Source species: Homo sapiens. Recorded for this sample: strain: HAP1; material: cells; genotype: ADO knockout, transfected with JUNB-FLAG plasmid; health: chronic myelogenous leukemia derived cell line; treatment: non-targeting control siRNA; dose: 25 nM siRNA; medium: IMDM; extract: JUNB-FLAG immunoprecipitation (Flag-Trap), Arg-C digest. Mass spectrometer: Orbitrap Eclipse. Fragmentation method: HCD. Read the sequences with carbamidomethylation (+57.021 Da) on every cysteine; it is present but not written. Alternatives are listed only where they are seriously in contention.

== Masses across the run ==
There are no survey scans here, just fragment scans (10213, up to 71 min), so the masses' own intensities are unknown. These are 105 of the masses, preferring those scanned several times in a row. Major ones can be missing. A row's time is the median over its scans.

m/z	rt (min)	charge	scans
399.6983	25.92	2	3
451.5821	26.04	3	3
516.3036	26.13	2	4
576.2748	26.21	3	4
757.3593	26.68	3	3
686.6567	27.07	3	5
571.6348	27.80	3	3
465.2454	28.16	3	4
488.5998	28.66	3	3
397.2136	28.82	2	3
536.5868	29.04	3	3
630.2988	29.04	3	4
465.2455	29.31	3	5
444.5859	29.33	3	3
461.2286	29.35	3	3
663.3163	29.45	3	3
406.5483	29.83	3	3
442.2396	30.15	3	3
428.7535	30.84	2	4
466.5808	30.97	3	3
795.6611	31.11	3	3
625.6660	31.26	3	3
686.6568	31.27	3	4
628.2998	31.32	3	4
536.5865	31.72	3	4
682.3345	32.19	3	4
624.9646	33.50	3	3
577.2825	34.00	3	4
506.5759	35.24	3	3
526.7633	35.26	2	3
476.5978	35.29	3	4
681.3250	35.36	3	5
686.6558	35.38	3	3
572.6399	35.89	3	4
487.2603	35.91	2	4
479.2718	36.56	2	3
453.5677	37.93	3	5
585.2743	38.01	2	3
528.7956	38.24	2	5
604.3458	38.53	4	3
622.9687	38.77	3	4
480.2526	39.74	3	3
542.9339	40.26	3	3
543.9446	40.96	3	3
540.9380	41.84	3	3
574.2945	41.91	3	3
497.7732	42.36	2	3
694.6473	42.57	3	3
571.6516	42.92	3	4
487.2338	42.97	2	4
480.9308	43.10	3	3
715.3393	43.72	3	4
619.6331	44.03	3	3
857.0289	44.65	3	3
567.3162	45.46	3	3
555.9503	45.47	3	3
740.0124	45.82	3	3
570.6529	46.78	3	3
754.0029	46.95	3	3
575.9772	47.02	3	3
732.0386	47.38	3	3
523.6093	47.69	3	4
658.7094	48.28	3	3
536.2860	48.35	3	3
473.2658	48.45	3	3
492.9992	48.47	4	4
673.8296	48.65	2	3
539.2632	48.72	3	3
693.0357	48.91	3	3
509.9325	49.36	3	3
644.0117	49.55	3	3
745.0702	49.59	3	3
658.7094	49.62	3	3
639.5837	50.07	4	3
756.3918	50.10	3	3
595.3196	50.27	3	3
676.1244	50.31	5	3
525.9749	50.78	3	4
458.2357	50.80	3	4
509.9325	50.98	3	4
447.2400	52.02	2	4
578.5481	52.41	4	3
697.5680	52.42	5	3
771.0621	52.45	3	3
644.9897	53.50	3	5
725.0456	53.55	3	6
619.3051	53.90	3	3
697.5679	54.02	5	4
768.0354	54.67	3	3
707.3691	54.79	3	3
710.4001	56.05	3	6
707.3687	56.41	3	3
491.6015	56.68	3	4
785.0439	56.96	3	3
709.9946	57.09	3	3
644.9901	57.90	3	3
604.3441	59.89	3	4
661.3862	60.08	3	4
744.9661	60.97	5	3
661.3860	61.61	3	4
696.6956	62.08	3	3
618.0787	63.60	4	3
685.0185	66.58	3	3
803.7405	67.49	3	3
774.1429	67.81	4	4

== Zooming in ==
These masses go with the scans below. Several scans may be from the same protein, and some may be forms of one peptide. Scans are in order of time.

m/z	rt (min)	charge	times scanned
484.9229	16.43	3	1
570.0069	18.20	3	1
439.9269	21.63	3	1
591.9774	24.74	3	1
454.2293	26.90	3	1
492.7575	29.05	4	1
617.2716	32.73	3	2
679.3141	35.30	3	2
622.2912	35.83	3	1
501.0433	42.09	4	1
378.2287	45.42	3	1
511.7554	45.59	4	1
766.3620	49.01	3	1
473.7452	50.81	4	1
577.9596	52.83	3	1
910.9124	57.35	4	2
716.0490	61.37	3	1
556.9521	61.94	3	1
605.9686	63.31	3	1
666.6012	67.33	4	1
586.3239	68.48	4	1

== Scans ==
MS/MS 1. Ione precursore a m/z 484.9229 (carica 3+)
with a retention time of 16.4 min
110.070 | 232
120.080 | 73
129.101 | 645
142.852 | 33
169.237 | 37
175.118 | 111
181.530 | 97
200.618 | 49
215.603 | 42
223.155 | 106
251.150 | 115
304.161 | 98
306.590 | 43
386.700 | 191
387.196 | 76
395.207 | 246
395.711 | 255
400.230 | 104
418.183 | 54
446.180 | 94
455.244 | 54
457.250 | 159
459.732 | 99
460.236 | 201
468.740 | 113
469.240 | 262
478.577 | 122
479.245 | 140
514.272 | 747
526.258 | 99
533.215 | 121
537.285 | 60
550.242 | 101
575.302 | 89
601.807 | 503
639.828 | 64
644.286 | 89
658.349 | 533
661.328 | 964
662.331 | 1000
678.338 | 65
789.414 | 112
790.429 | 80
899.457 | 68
Peak identities:
y1 +R	175.118
y2 +E	304.161
y8^2+	537.285
y9^2+ +E	601.807
y10^2+ +L	658.349
b2 +HL	251.150
b9^2+	575.302
b10^2+ +E	639.828
a2	223.155
precursor-NH3^3+	479.245
Imm-H	110.070
Peptide: HLEEKQRVEER [high]
Apparently also in the isolation window: RCESKKFGGPGAR (3+, m/z 483.92): y4 400.230, b3 446.180, y5 457.250, y6 514.272, b4 533.215

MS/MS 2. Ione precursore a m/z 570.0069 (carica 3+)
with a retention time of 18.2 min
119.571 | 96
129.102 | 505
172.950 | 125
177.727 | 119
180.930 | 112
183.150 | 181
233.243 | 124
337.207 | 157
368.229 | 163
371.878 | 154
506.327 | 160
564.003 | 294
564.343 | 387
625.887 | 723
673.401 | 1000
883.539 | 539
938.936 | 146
Peak identities:
y6	673.401
y6^2+	337.207
y8 +PL	883.539
y9^2+ +K	506.327
y12^2+ +PAA	625.887
precursor-H2O^3+	564.003
precursor-NH3^3+	564.343
internal KPAA	368.229
Peptide: ESLKPAAKPLPSKSVR [fairly high]

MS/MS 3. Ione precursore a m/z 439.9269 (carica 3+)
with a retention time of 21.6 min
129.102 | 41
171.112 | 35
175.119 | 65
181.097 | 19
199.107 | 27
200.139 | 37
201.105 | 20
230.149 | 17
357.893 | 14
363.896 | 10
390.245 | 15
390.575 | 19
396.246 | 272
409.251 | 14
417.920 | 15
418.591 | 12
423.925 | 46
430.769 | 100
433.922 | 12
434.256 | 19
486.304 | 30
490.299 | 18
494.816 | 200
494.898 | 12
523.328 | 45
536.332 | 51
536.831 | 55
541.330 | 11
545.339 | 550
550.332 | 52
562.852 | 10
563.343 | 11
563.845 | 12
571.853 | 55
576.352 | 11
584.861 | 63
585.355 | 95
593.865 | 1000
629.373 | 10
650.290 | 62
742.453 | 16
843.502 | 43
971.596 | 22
Peak identities:
y1 +R	175.119
y4 +ITT	490.299
y7^2+ +TLR	430.769
y8^2+ +K	494.816
y9^2+ +T	545.339
y9^3+	363.896
y10^2+ +P	593.865
y10^3+	396.246
y5-NH3	629.373
y6-NH3	742.453
y7-NH3	843.502
y8-NH3	971.596
y8-NH3^2+	486.304
y9-H2O^2+	536.332
y9-NH3^2+	536.831
y10-H2O^2+	584.861
y10-NH3^2+	585.355
a2	201.105
precursor-H2O^3+	433.922
precursor-NH3^3+	434.256
internal PT-CO	171.112
internal PT-H2O	181.097
internal PT	199.107
internal TK	230.149
internal PTKTL	541.330
Peptide: MPTKTLRITTR [high]

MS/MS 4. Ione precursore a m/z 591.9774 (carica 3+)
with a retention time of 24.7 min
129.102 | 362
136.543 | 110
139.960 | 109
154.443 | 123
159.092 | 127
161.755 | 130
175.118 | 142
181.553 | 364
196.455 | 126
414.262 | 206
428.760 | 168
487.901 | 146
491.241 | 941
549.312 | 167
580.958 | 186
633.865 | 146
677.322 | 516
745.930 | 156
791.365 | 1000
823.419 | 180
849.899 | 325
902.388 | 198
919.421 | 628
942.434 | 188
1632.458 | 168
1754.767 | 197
Peak identities:
y1 +R	175.118
y4 +GMQ	491.241
y5 +W	677.322
y6 +N	791.365
y7 +Q	919.421
y14^2+	823.419
b10^2+	549.312
Imm-W	159.092
Peptide: KVKLSNNAQNWGMQR [fairly high]

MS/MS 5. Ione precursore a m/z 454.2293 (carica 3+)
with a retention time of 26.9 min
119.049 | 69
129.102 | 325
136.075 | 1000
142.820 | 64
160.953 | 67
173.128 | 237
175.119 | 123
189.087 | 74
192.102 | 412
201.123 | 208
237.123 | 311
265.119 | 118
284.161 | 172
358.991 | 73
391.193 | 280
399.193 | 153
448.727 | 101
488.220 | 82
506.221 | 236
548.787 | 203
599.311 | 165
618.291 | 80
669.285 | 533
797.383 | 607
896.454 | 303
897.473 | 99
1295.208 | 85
Peak identities:
y1 +R	175.119
y3 +SE	391.193
y4 +D	506.221
y5 +Y	669.285
y6 +K	797.383
y6^2+	399.193
y7 +V	896.454
y7^2+	448.727
y9^2+ +SL	548.787
y10^2+ +T	599.311
b2 +YT	265.119
a2	237.123
internal SL-CO	173.128
internal TS	189.087
internal SL	201.123
Imm-Y	136.075
Peptide: YTSLVKYDSER [high]

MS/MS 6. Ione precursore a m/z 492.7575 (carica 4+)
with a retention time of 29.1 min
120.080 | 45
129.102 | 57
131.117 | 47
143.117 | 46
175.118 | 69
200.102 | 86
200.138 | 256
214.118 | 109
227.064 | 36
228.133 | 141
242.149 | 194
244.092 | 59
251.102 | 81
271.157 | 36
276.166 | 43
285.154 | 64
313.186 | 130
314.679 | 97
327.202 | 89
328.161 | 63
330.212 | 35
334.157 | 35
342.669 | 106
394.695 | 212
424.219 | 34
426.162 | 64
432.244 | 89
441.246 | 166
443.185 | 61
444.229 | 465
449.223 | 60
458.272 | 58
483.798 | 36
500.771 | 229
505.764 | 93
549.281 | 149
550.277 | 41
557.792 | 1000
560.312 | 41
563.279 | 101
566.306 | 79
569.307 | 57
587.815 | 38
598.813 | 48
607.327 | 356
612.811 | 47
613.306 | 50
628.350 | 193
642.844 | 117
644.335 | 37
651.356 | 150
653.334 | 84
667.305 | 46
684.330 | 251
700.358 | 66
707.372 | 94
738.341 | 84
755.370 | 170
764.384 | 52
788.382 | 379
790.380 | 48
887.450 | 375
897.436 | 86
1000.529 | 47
Peak identities:
y1 +R	175.118
y2 +T	276.166
y5 +HSK	628.350
y5^2+	314.679
y6 +C	788.382
y6^2+	394.695
y7 +V	887.450
y7^2+	444.229
y8 +I	1000.529
y8^2+	500.771
y9^2+ +N	557.792
y10^2+ +V	607.327
y11^2+ +A	642.844
y12^2+ +D	700.358
y13^2+ +Q	764.384
b2 +LQ	242.149
b3 +A	313.186
b4 +Q	441.246
b5 +Q	569.307
b6 +D	684.330
b7 +A	755.370
y9-NH3^2+	549.281
y10-NH3^2+	598.813
b4-NH3	424.219
b6-NH3	667.305
b7-NH3	738.341
internal QA	200.102
internal NI-CO	200.138
internal VN	214.118
internal NI	228.133
internal QD	244.092
internal AVN	285.154
internal VNI	327.202
internal QAQ	328.161
internal AQQD	443.185
Peptide: LQAQQDAVNIVCHSKTR [high]

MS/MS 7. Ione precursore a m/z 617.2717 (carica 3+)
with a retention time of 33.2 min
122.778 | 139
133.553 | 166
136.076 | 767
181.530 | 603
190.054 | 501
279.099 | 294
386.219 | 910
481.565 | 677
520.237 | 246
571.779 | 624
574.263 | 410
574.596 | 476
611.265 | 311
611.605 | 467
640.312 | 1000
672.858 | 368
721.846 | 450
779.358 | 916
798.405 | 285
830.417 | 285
Peak identities:
y4	386.219
y10^2+	571.779
y11^2+ +H	640.312
y12^2+ +Y	721.846
y12^3+	481.565
y13^2+ +D	779.358
y14^3+ +Y	574.263
precursor-NH3^3+	611.605
internal YD	279.099
Imm-Y	136.076
y14^3+ 13C	574.596
Peptide: (+42.01)-SYDYHQNWGRDGGPR [fairly high]

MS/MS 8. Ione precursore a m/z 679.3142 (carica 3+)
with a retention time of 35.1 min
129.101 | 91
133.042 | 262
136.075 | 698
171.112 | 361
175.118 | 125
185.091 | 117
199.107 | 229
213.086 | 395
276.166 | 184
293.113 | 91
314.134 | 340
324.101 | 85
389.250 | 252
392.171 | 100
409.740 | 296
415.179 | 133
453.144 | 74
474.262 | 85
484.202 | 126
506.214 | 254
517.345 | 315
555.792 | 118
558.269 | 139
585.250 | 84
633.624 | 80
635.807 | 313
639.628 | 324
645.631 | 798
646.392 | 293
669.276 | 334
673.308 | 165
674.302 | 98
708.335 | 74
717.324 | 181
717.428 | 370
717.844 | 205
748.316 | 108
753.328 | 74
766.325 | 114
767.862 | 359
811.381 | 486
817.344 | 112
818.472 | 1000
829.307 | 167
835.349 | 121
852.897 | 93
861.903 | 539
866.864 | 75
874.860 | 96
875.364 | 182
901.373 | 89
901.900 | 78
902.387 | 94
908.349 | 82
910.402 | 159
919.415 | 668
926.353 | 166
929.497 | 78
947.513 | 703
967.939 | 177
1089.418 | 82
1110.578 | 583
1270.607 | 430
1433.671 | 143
Peak identities:
y1 +R	175.118
y2 +T	276.166
y3 +I	389.250
y4 +K	517.345
y5 +E	646.392
y6 +A	717.428
y7 +T	818.472
y7^2+	409.740
y8 +E	947.513
y8^2+	474.262
y9 +Y	1110.578
y9^2+	555.792
y10 +C	1270.607
y10^2+	635.807
y11 +Y	1433.671
y12^2+ +T	767.862
y13^2+ +S	811.381
y14^2+ +T	861.903
y15^2+ +D	919.415
y16^2+ +P	967.939
y16^3+	645.631
b2 +TP	199.107
b3 +D	314.134
b4 +T	415.179
b7 +STY	766.325
b8 +C	926.353
b9 +Y	1089.418
y8-H2O	929.497
y11-H2O^2+	708.335
y14-H2O^2+	852.897
y15-H2O^2+	910.402
b5-H2O	484.202
b6-H2O	585.250
b7-H2O	748.316
b8-H2O	908.349
a2	171.112
precursor-H2O^3+	673.308
internal PD-CO	185.091
internal PD	213.086
internal YE	293.113
internal YC	324.101
internal CYE	453.144
Imm-C(cam)	133.042
Imm-Y	136.075
Peptide: TPDTSTYCYETAEKITR [high]

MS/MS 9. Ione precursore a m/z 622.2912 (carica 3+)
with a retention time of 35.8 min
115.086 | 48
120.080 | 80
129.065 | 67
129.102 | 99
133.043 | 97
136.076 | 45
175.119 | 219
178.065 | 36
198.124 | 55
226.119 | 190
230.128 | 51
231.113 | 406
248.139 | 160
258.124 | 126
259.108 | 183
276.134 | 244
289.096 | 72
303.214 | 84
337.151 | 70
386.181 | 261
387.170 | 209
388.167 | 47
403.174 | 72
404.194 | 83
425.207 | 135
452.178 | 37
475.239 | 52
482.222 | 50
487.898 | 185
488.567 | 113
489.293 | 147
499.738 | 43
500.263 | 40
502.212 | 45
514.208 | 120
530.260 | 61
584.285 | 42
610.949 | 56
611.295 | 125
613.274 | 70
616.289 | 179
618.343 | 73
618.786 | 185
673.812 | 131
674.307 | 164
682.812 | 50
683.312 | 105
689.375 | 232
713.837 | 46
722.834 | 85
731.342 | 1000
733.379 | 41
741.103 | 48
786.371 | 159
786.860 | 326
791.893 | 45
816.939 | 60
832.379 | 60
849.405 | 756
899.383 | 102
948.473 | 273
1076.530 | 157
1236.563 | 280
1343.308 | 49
Peak identities:
y1 +R	175.119
y2 +K	303.214
y3 +W	489.293
y4 +E	618.343
y5 +A	689.375
y6 +C	849.405
y6^2+	425.207
y7 +V	948.473
y8 +Q	1076.530
y9 +C	1236.563
y9^2+	618.786
y10^2+ +Q	682.812
y11^2+ +P	731.342
y11^3+	487.898
b2 +QF	276.134
b3 +Q	404.194
y6-NH3	832.379
y8-NH3^2+	530.260
y10-H2O^2+	673.812
y10-NH3^2+	674.307
y11-NH3^2+	722.834
y12-H2O^2+	786.371
y12-NH3^2+	786.860
b2-H2O	258.124
b2-NH3	259.108
b3-H2O	386.181
b3-NH3	387.170
b5-H2O	611.295
b7-H2O	899.383
a2	248.139
precursor-H2O^3+	616.289
internal QP-CO	198.124
internal QP	226.119
internal QC	289.096
internal CQV	388.167
internal QPQC	514.208
internal PQCQV	613.274
Imm-F	120.080
Imm-C(cam)	133.043
Peptide: QFQPQCQVCAEWKR [high]

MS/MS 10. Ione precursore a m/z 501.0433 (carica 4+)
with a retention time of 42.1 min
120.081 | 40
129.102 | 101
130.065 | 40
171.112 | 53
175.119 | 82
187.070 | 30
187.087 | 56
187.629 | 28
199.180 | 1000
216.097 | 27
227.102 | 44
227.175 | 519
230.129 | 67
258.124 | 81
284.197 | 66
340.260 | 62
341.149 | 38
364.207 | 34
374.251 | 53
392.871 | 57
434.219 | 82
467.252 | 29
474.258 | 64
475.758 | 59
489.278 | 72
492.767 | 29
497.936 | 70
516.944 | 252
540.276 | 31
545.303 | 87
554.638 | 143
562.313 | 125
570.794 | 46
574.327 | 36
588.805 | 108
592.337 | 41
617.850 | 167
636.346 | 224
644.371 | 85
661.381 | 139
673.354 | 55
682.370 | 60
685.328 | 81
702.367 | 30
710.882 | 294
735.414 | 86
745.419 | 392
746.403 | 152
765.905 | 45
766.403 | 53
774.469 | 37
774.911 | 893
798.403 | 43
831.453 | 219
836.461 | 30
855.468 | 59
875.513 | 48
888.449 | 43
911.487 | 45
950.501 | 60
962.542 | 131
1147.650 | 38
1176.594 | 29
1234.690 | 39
Peak identities:
y1 +R	175.119
y3 +QM	434.219
y4 +K	562.313
y5 +V	661.381
y6 +I	774.469
y7 +T	875.513
y8 +S	962.542
y11 +SGK	1234.690
y11^2+	617.850
y12^2+ +E	682.370
y13^2+ +G	710.882
y13^3+	474.258
y14^2+ +A	746.403
y14^3+	497.936
y15^2+ +G	774.911
y15^3+	516.944
y16^2+ +L	831.453
y16^3+	554.638
y17^3+ +L	592.337
b2 +LL	227.175
b3 +L	340.260
y13-NH3^2+	702.367
y15-H2O^2+	765.905
y15-NH3^2+	766.403
a2	199.180
internal LG	171.112
internal GE	187.070
internal LLG	284.197
Peptide: LLLLGAGESGKSTIVKQMR [high]

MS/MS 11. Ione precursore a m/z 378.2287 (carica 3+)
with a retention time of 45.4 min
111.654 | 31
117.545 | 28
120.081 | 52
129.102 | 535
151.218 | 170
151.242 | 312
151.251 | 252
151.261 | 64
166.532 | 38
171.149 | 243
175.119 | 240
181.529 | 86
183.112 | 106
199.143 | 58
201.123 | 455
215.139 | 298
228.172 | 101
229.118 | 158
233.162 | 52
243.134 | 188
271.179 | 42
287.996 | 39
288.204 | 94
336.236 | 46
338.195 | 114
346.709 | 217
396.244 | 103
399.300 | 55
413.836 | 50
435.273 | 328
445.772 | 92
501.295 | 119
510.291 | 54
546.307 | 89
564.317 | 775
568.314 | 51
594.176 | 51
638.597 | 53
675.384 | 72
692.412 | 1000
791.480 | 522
Peak identities:
y1 +R	175.119
y2 +L	288.204
y3 +F	435.273
y4 +E	564.317
y5 +K	692.412
y5^2+	346.709
y6 +V	791.480
y6^2+	396.244
b2 +LE	243.134
y2-NH3	271.179
y4-H2O	546.307
y5-NH3	675.384
y5-NH3^2+	338.195
y8-H2O^2+	501.295
a2	215.139
internal VV-CO	171.149
internal VV	199.143
internal EV-CO	201.123
internal VK	228.172
internal EV	229.118
Imm-F	120.081
Peptide: LEVVKEFLR [high]

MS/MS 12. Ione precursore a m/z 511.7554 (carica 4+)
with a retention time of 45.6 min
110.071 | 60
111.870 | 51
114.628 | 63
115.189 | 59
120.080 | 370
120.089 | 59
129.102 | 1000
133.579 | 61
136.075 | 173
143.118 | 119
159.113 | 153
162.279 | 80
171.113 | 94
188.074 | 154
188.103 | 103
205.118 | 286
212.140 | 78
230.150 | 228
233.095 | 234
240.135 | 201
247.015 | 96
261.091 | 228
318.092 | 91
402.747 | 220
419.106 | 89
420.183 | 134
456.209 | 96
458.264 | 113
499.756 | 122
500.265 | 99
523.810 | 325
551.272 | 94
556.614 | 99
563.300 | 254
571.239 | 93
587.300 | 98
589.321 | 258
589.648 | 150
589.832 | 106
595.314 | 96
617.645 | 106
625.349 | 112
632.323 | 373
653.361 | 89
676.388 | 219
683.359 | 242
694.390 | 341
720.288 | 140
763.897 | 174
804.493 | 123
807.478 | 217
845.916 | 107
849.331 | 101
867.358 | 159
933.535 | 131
Peak identities:
y2 +SV	205.118
y5 +ETK	563.300
y6 +L	676.388
y7 +K	804.493
y7^2+	402.747
y8 +E	933.535
y9^2+ +L	523.810
y10^2+ +M	589.321
y13^2+ +SDF	763.897
y15^3+ +EK	595.314
b2 +ME	261.091
b6	720.288
b7 +F	867.358
y8-H2O^2+	458.264
b7-H2O	849.331
a2	233.095
Imm-F	120.080
Peptide: MEEKSDFMLEKLETKSV [high]

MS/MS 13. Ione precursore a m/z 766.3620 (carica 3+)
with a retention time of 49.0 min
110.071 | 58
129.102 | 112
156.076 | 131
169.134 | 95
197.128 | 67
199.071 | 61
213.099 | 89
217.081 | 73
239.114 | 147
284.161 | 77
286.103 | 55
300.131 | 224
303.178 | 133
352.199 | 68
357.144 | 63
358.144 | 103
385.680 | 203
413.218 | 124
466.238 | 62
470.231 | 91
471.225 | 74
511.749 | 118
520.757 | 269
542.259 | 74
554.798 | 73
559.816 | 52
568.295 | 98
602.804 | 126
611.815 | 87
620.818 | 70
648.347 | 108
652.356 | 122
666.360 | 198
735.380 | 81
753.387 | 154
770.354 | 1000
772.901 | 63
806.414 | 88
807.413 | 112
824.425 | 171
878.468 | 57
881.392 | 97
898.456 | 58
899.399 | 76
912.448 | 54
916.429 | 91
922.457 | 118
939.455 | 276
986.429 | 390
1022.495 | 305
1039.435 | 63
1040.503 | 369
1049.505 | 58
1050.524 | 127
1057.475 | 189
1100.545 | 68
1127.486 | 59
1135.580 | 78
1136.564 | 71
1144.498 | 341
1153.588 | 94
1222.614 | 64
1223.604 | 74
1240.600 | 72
Peak identities:
y1 +H	156.076
y2 +G	213.099
y3 +S	300.131
y4 +L	413.218
y5 +E	542.259
y7 +PM	770.354
y7^2+	385.680
y8 +E	899.399
y9 +S	986.429
y10 +A	1057.475
y11 +S	1144.498
y18^2+	916.429
b2 +TH	239.114
b3 +I	352.199
b4 +N	466.238
b6 +SL	666.360
b7 +S	753.387
b8 +A	824.425
b9 +D	939.455
b9^2+	470.231
b10 +T	1040.503
b10^2+	520.757
b11 +L	1153.588
b12^2+ +S	620.818
y8-H2O	881.392
b6-H2O	648.347
b7-H2O	735.380
b8-H2O	806.414
b10-H2O	1022.495
b10-H2O^2+	511.749
b11-H2O	1135.580
b11-NH3	1136.564
b11-H2O^2+	568.295
b12-H2O	1222.614
b12-NH3	1223.604
b12-H2O^2+	611.815
internal DT-H2O	199.071
internal DT	217.081
internal EPM	358.144
Imm-H	110.071
Peptide: THINSLSADTLSASEPMELSGH [high]

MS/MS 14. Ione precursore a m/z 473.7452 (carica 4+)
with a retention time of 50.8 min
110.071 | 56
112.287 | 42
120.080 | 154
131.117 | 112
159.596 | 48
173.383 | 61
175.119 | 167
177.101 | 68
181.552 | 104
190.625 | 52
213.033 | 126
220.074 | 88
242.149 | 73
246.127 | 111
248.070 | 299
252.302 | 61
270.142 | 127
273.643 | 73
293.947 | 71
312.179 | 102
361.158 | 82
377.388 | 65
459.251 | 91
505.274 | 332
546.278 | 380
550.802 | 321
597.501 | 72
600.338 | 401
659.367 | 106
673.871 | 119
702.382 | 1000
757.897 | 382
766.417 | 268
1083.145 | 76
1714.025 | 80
Peak identities:
y1 +R	175.119
y2 +H	312.179
y3 +F	459.251
y4 +S	546.278
y4^2+	273.643
y5 +L	659.367
y9^2+	550.802
y10^2+ +V	600.338
y11^2+ +F	673.871
y12^2+ +G	702.382
y13^2+ +Q	766.417
b2 +SC	248.070
b3 +L	361.158
y13-NH3^2+	757.897
a2	220.074
internal LQ	242.149
Imm-H	110.071
Imm-F	120.080
Peptide: SCLQGFVGREVLSFHR [high]

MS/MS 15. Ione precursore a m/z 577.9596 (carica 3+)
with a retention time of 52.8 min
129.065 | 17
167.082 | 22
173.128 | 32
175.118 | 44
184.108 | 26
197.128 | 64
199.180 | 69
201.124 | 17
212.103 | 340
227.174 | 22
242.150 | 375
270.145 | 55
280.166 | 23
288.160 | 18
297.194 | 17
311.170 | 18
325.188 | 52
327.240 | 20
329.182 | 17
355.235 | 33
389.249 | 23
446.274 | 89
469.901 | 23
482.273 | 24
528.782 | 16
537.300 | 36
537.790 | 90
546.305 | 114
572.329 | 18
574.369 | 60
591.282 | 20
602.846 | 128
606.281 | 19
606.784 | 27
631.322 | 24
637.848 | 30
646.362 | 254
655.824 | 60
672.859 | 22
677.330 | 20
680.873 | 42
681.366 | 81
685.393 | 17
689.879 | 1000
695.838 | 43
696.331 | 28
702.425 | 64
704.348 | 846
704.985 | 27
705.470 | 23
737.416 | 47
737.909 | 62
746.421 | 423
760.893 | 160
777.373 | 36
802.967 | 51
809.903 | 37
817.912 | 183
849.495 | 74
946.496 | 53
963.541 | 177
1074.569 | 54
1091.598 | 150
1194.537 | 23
Peak identities:
y1 +R	175.118
y5	591.282
y6 +W	777.373
y9^2+ +YRD	606.281
y10^2+ +V	655.824
y11^2+ +P	704.348
y11^3+	469.901
y12^2+ +I	760.893
y13^2+ +N	817.912
b2 +PN	212.103
b3 +I	325.188
y9-NH3	1194.537
y11-NH3^2+	695.838
a2	184.108
a3	297.194
internal PVYRD	631.322
y9^2+ 13C	606.784
Peptide: PNIPVYRDWEMVGR [high]

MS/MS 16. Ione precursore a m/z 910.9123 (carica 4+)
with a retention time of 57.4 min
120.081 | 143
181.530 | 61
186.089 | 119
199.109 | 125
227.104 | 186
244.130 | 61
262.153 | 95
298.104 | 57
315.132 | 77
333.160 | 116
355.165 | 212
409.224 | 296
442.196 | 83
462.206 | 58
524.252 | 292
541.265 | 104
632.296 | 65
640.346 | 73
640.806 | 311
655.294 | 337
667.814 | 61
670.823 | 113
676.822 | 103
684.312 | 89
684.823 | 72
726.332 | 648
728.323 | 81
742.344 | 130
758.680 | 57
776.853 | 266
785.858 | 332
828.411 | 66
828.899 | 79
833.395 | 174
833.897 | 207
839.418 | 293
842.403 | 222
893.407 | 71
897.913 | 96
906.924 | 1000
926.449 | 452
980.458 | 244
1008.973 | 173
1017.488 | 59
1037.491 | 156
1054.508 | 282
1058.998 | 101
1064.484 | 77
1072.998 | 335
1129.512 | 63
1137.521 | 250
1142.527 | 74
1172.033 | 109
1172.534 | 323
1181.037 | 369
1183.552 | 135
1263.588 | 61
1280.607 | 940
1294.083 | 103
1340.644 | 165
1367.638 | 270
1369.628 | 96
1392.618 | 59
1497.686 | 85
Peak identities:
y2 +SR	262.153
y3 +F	409.224
y4 +D	524.252
y5 +M	655.294
y6 +A	726.332
y7 +L	839.418
y8 +S	926.449
y9 +Q	1054.508
y10 +E	1183.552
y11 +P	1280.607
y11^2+	640.806
y12 +S	1367.638
b2 +TP	199.109
b5 +VQD	541.265
b12^2+	676.822
b13^2+ +M	742.344
b14^2+ +S	785.858
b15^2+ +I	842.403
b16^2+ +E	906.924
b17^2+ +F	980.458
b18^2+ +G	1008.973
b19^2+ +Q	1072.998
b20^2+ +E	1137.521
b20^3+	758.680
b21^2+ +S	1181.037
b23^2+ +PE	1294.083
y9-NH3	1037.491
y11-NH3	1263.588
y11-NH3^2+	632.296
b12-H2O^2+	667.814
b14-H2O^2+	776.853
b15-H2O^2+	833.395
b16-H2O^2+	897.913
b19-NH3^2+	1064.484
b21-H2O^2+	1172.033
b21-NH3^2+	1172.534
b25-H2O^2+	1392.618
internal GQ	186.089
internal PE	227.104
internal GQE	315.132
internal FGQ	333.160
internal PEQ	355.165
internal QESP	442.196
internal EFGQ	462.206
Imm-F	120.081
b15-H2O^2+ 13C	833.897
Peptide: TPVQDHRSEQSSMSIEFGQESPEQSLAMDFSR [high]

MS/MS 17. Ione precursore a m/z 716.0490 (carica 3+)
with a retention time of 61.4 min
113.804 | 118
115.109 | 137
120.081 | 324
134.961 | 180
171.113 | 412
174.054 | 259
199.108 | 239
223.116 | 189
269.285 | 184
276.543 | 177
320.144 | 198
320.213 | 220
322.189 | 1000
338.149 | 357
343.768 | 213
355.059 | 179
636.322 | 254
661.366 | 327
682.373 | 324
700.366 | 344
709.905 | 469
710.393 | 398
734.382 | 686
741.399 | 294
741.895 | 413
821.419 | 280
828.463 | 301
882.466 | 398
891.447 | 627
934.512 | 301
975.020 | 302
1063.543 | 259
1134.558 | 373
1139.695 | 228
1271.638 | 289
Peak identities:
y6	700.366
y7 +K	828.463
y11^2+	661.366
y12^2+ +P	709.905
y15^2+ +FPT	882.466
y18^3+ +PPS	682.373
b2 +TP	199.108
a2	171.113
Imm-F	120.081
Peptide: TPPSFPTPPPWLKPGELER [fairly high]

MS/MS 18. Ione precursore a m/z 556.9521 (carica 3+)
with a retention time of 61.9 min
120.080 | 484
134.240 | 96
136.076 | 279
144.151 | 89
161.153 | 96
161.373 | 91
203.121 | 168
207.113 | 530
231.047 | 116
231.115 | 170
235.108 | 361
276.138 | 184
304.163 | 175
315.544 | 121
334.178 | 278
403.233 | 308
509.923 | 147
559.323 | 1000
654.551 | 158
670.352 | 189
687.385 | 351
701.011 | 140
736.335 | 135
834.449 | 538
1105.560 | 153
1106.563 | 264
Peak identities:
y2 +ER	304.163
y3 +V	403.233
y5 +GV	559.323
y6 +Q	687.385
y7 +F	834.449
y10 +DGV	1105.560
b2 +AY	235.108
b3 +V	334.178
b7	736.335
y6-NH3	670.352
a2	207.113
internal VM-CO	203.121
internal VM	231.115
internal FQ	276.138
Imm-F	120.080
Imm-Y	136.076
Peptide: AYVMVDGVFQGVVER [high]

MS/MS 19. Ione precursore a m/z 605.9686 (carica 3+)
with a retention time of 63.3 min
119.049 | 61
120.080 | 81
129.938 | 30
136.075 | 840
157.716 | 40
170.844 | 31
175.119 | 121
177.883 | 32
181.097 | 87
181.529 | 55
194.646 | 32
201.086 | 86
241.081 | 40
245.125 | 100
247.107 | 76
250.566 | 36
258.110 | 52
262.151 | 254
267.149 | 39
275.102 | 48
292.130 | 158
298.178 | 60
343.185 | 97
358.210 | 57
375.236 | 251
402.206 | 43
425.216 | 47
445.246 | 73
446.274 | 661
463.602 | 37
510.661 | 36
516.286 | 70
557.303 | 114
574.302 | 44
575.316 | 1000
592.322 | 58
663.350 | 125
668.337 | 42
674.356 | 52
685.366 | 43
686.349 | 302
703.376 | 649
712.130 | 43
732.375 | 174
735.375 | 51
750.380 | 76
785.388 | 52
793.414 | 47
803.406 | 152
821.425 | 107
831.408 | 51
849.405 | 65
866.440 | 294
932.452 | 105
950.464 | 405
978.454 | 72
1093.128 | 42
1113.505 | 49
Peak identities:
y1 +R	175.119
y2 +S	262.151
y3 +L	375.236
y4 +A	446.274
y5 +E	575.316
y6 +Q	703.376
y7 +Y	866.440
b2 +FP	245.125
b3 +L	358.210
b4 +S	445.246
b5 +F	592.322
b6 +A	663.350
b7 +S	750.380
b8 +A	821.425
b9 +E	950.464
y5-H2O	557.303
y6-H2O	685.366
y6-NH3	686.349
y6-H2O^2+	343.185
y7-NH3	849.405
y7-NH3^2+	425.216
y8-NH3	978.454
b5-H2O	574.302
b7-H2O	732.375
b8-H2O	803.406
b9-H2O	932.452
internal AE	201.086
internal QE	258.110
internal YQ	292.130
internal PLS	298.178
internal PLSFA	516.286
Imm-F	120.080
Imm-Y	136.075
Peptide: FPLSFASAEYQEALSR [high]

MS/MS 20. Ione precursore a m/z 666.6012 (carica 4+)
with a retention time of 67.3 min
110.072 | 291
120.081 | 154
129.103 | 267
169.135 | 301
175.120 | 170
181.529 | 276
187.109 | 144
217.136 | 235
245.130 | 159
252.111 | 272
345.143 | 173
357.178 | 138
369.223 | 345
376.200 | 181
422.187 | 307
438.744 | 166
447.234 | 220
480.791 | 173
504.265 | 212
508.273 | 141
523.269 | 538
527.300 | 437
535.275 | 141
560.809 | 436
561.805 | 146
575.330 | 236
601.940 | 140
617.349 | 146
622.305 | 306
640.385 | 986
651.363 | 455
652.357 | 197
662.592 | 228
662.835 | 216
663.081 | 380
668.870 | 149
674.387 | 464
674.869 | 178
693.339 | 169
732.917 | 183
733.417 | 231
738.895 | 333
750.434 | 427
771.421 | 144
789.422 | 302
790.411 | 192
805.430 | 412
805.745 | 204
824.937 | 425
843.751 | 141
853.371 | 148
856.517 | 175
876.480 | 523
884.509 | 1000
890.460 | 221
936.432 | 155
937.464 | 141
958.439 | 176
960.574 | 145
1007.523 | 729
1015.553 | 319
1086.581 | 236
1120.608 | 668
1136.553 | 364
Peak identities:
y1 +R	175.120
y4 +GGS	376.200
y5 +A	447.234
y6 +K	575.330
y9 +AMV	876.480
y9^2+	438.744
y10 +M	1007.523
y10^2+	504.265
y11 +I	1120.608
y11^2+	560.809
y12^2+ +I	617.349
y14^2+ +EN	738.895
y15^2+ +T	789.422
y16^2+ +A	824.937
y17^2+ +M	890.460
b4	527.300
b5 +L	640.385
b6^2+ +P	369.223
b7 +F	884.509
b8 +M	1015.553
b8^2+	508.273
b9 +A	1086.581
y2-NH3	245.130
a7	856.517
internal TEN	345.143
internal ENI	357.178
Imm-F	120.081
Peptide: IRQELPFMATENIIMAMVKAGGSR [high]

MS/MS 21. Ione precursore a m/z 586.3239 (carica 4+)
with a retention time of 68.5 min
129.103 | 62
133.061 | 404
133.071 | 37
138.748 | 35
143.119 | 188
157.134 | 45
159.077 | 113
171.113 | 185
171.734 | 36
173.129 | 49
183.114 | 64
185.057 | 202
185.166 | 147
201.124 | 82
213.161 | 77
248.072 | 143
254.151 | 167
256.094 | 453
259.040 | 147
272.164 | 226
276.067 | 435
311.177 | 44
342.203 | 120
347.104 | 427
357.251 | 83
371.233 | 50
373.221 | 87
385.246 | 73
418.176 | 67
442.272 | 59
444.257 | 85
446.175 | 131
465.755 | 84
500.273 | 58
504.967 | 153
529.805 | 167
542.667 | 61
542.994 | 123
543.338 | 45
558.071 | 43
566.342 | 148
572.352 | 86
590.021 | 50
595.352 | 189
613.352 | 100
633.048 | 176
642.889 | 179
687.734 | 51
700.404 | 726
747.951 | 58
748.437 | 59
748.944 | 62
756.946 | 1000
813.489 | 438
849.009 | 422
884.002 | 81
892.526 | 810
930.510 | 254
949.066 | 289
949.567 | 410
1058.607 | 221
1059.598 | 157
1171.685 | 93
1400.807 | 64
Peak identities:
y3 +TPR	373.221
y4 +A	444.257
y5 +K	572.352
y8 +TQE	930.510
y8^2+	465.755
y9 +K	1058.607
y9^2+	529.805
y10 +I	1171.685
y11^2+ +L	642.889
y12^2+ +D	700.404
y13^2+ +I	756.946
y13^3+	504.967
y14^2+ +I	813.489
y14^3+	542.667
y15^2+ +A	849.009
y15^3+	566.342
y16^2+ +S	892.526
y16^3+	595.352
y17^2+ +L	949.066
y17^3+	633.048
b2 +DC	276.067
b3 +A	347.104
b4 +V	446.175
y6-H2O^2+	342.203
y13-H2O^2+	747.951
y13-NH3^2+	748.437
y16-NH3^2+	884.002
a2	248.072
a4	418.176
internal AV-CO	143.119
internal SA	159.077
internal AV	171.113
internal LS-CO	173.129
internal LS-H2O	183.114
internal VL-CO	185.166
internal LS	201.124
internal VL	213.161
internal LSA-H2O	254.151
internal LSA	272.164
internal AVLS	371.233
internal LSAI	385.246
y13-NH3^2+ 13C	748.944
y17^2+ 13C	949.567
Peptide: DCAVLSAIIDLIKTQEKATPR [high]

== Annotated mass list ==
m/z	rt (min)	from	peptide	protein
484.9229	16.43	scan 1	HLEEKQRVEER	OSBPL10
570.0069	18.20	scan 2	ESLKPAAKPLPSKSVR	MAP1B
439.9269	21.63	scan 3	MPTKTLRITTR	RPS20
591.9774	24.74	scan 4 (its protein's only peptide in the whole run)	KVKLSNNAQNWGMQR	PAPSS1 (rests on one peptide)
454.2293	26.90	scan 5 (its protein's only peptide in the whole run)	YTSLVKYDSER	RFLNB (rests on one peptide)
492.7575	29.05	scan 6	LQAQQDAVNIVCHSKTR	PSMD4
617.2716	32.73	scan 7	(+42.01)-SYDYHQNWGRDGGPR	DHX36
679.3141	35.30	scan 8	TPDTSTYCYETAEKITR	MAP1B
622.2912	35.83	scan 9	QFQPQCQVCAEWKR	CXorf38
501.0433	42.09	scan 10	LLLLGAGESGKSTIVKQMR	GNAS (or a close relative)
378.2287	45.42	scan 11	LEVVKEFLR	CXorf38
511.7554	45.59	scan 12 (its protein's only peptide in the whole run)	MEEKSDFMLEKLETKSV	HJURP (rests on one peptide)
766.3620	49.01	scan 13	THINSLSADTLSASEPMELSGH	GLB1L
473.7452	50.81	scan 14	SCLQGFVGREVLSFHR	CXorf38
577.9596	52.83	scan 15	PNIPVYRDWEMVGR	GALNS
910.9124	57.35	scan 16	TPVQDHRSEQSSMSIEFGQESPEQSLAMDFSR	MAP1B
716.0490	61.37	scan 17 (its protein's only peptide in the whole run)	TPPSFPTPPPWLKPGELER	AUTS2 (rests on one peptide)
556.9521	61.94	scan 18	AYVMVDGVFQGVVER	GLB1L
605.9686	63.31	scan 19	FPLSFASAEYQEALSR	GALNS
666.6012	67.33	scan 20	IRQELPFMATENIIMAMVKAGGSR	ADSL
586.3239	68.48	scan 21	DCAVLSAIIDLIKTQEKATPR	DHX36

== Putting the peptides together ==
- Scans 2, 8 and 16: 3 peptides of Microtubule-associated protein 1B (MAP1B, P46821). These scans cover residues 543-558, 1633-1664 and 2034-2050 of its 2468 residues.
- Scans 7 and 21: 2 peptides of ATP-dependent DNA/RNA helicase DHX36 (DHX36, Q9H2U1). These scans cover residues 2-16 and 976-996 of its 1008 residues.
- Scans 9, 11 and 14: 3 peptides of Uncharacterized protein CXorf38 (CXorf38, Q8TB03). These scans cover residues 30-45, 72-85 and 272-280 of its 319 residues.
- Scans 13 and 18: 2 peptides of Beta-galactosidase-1-like protein (GLB1L, Q6UWU2). These scans cover residues 441-455 and 633-654 of its 654 residues.
- Scans 15 and 19: 2 peptides of N-acetylgalactosamine-6-sulfatase (GALNS, P34059). These scans cover residues 176-189 and 452-467 of its 522 residues.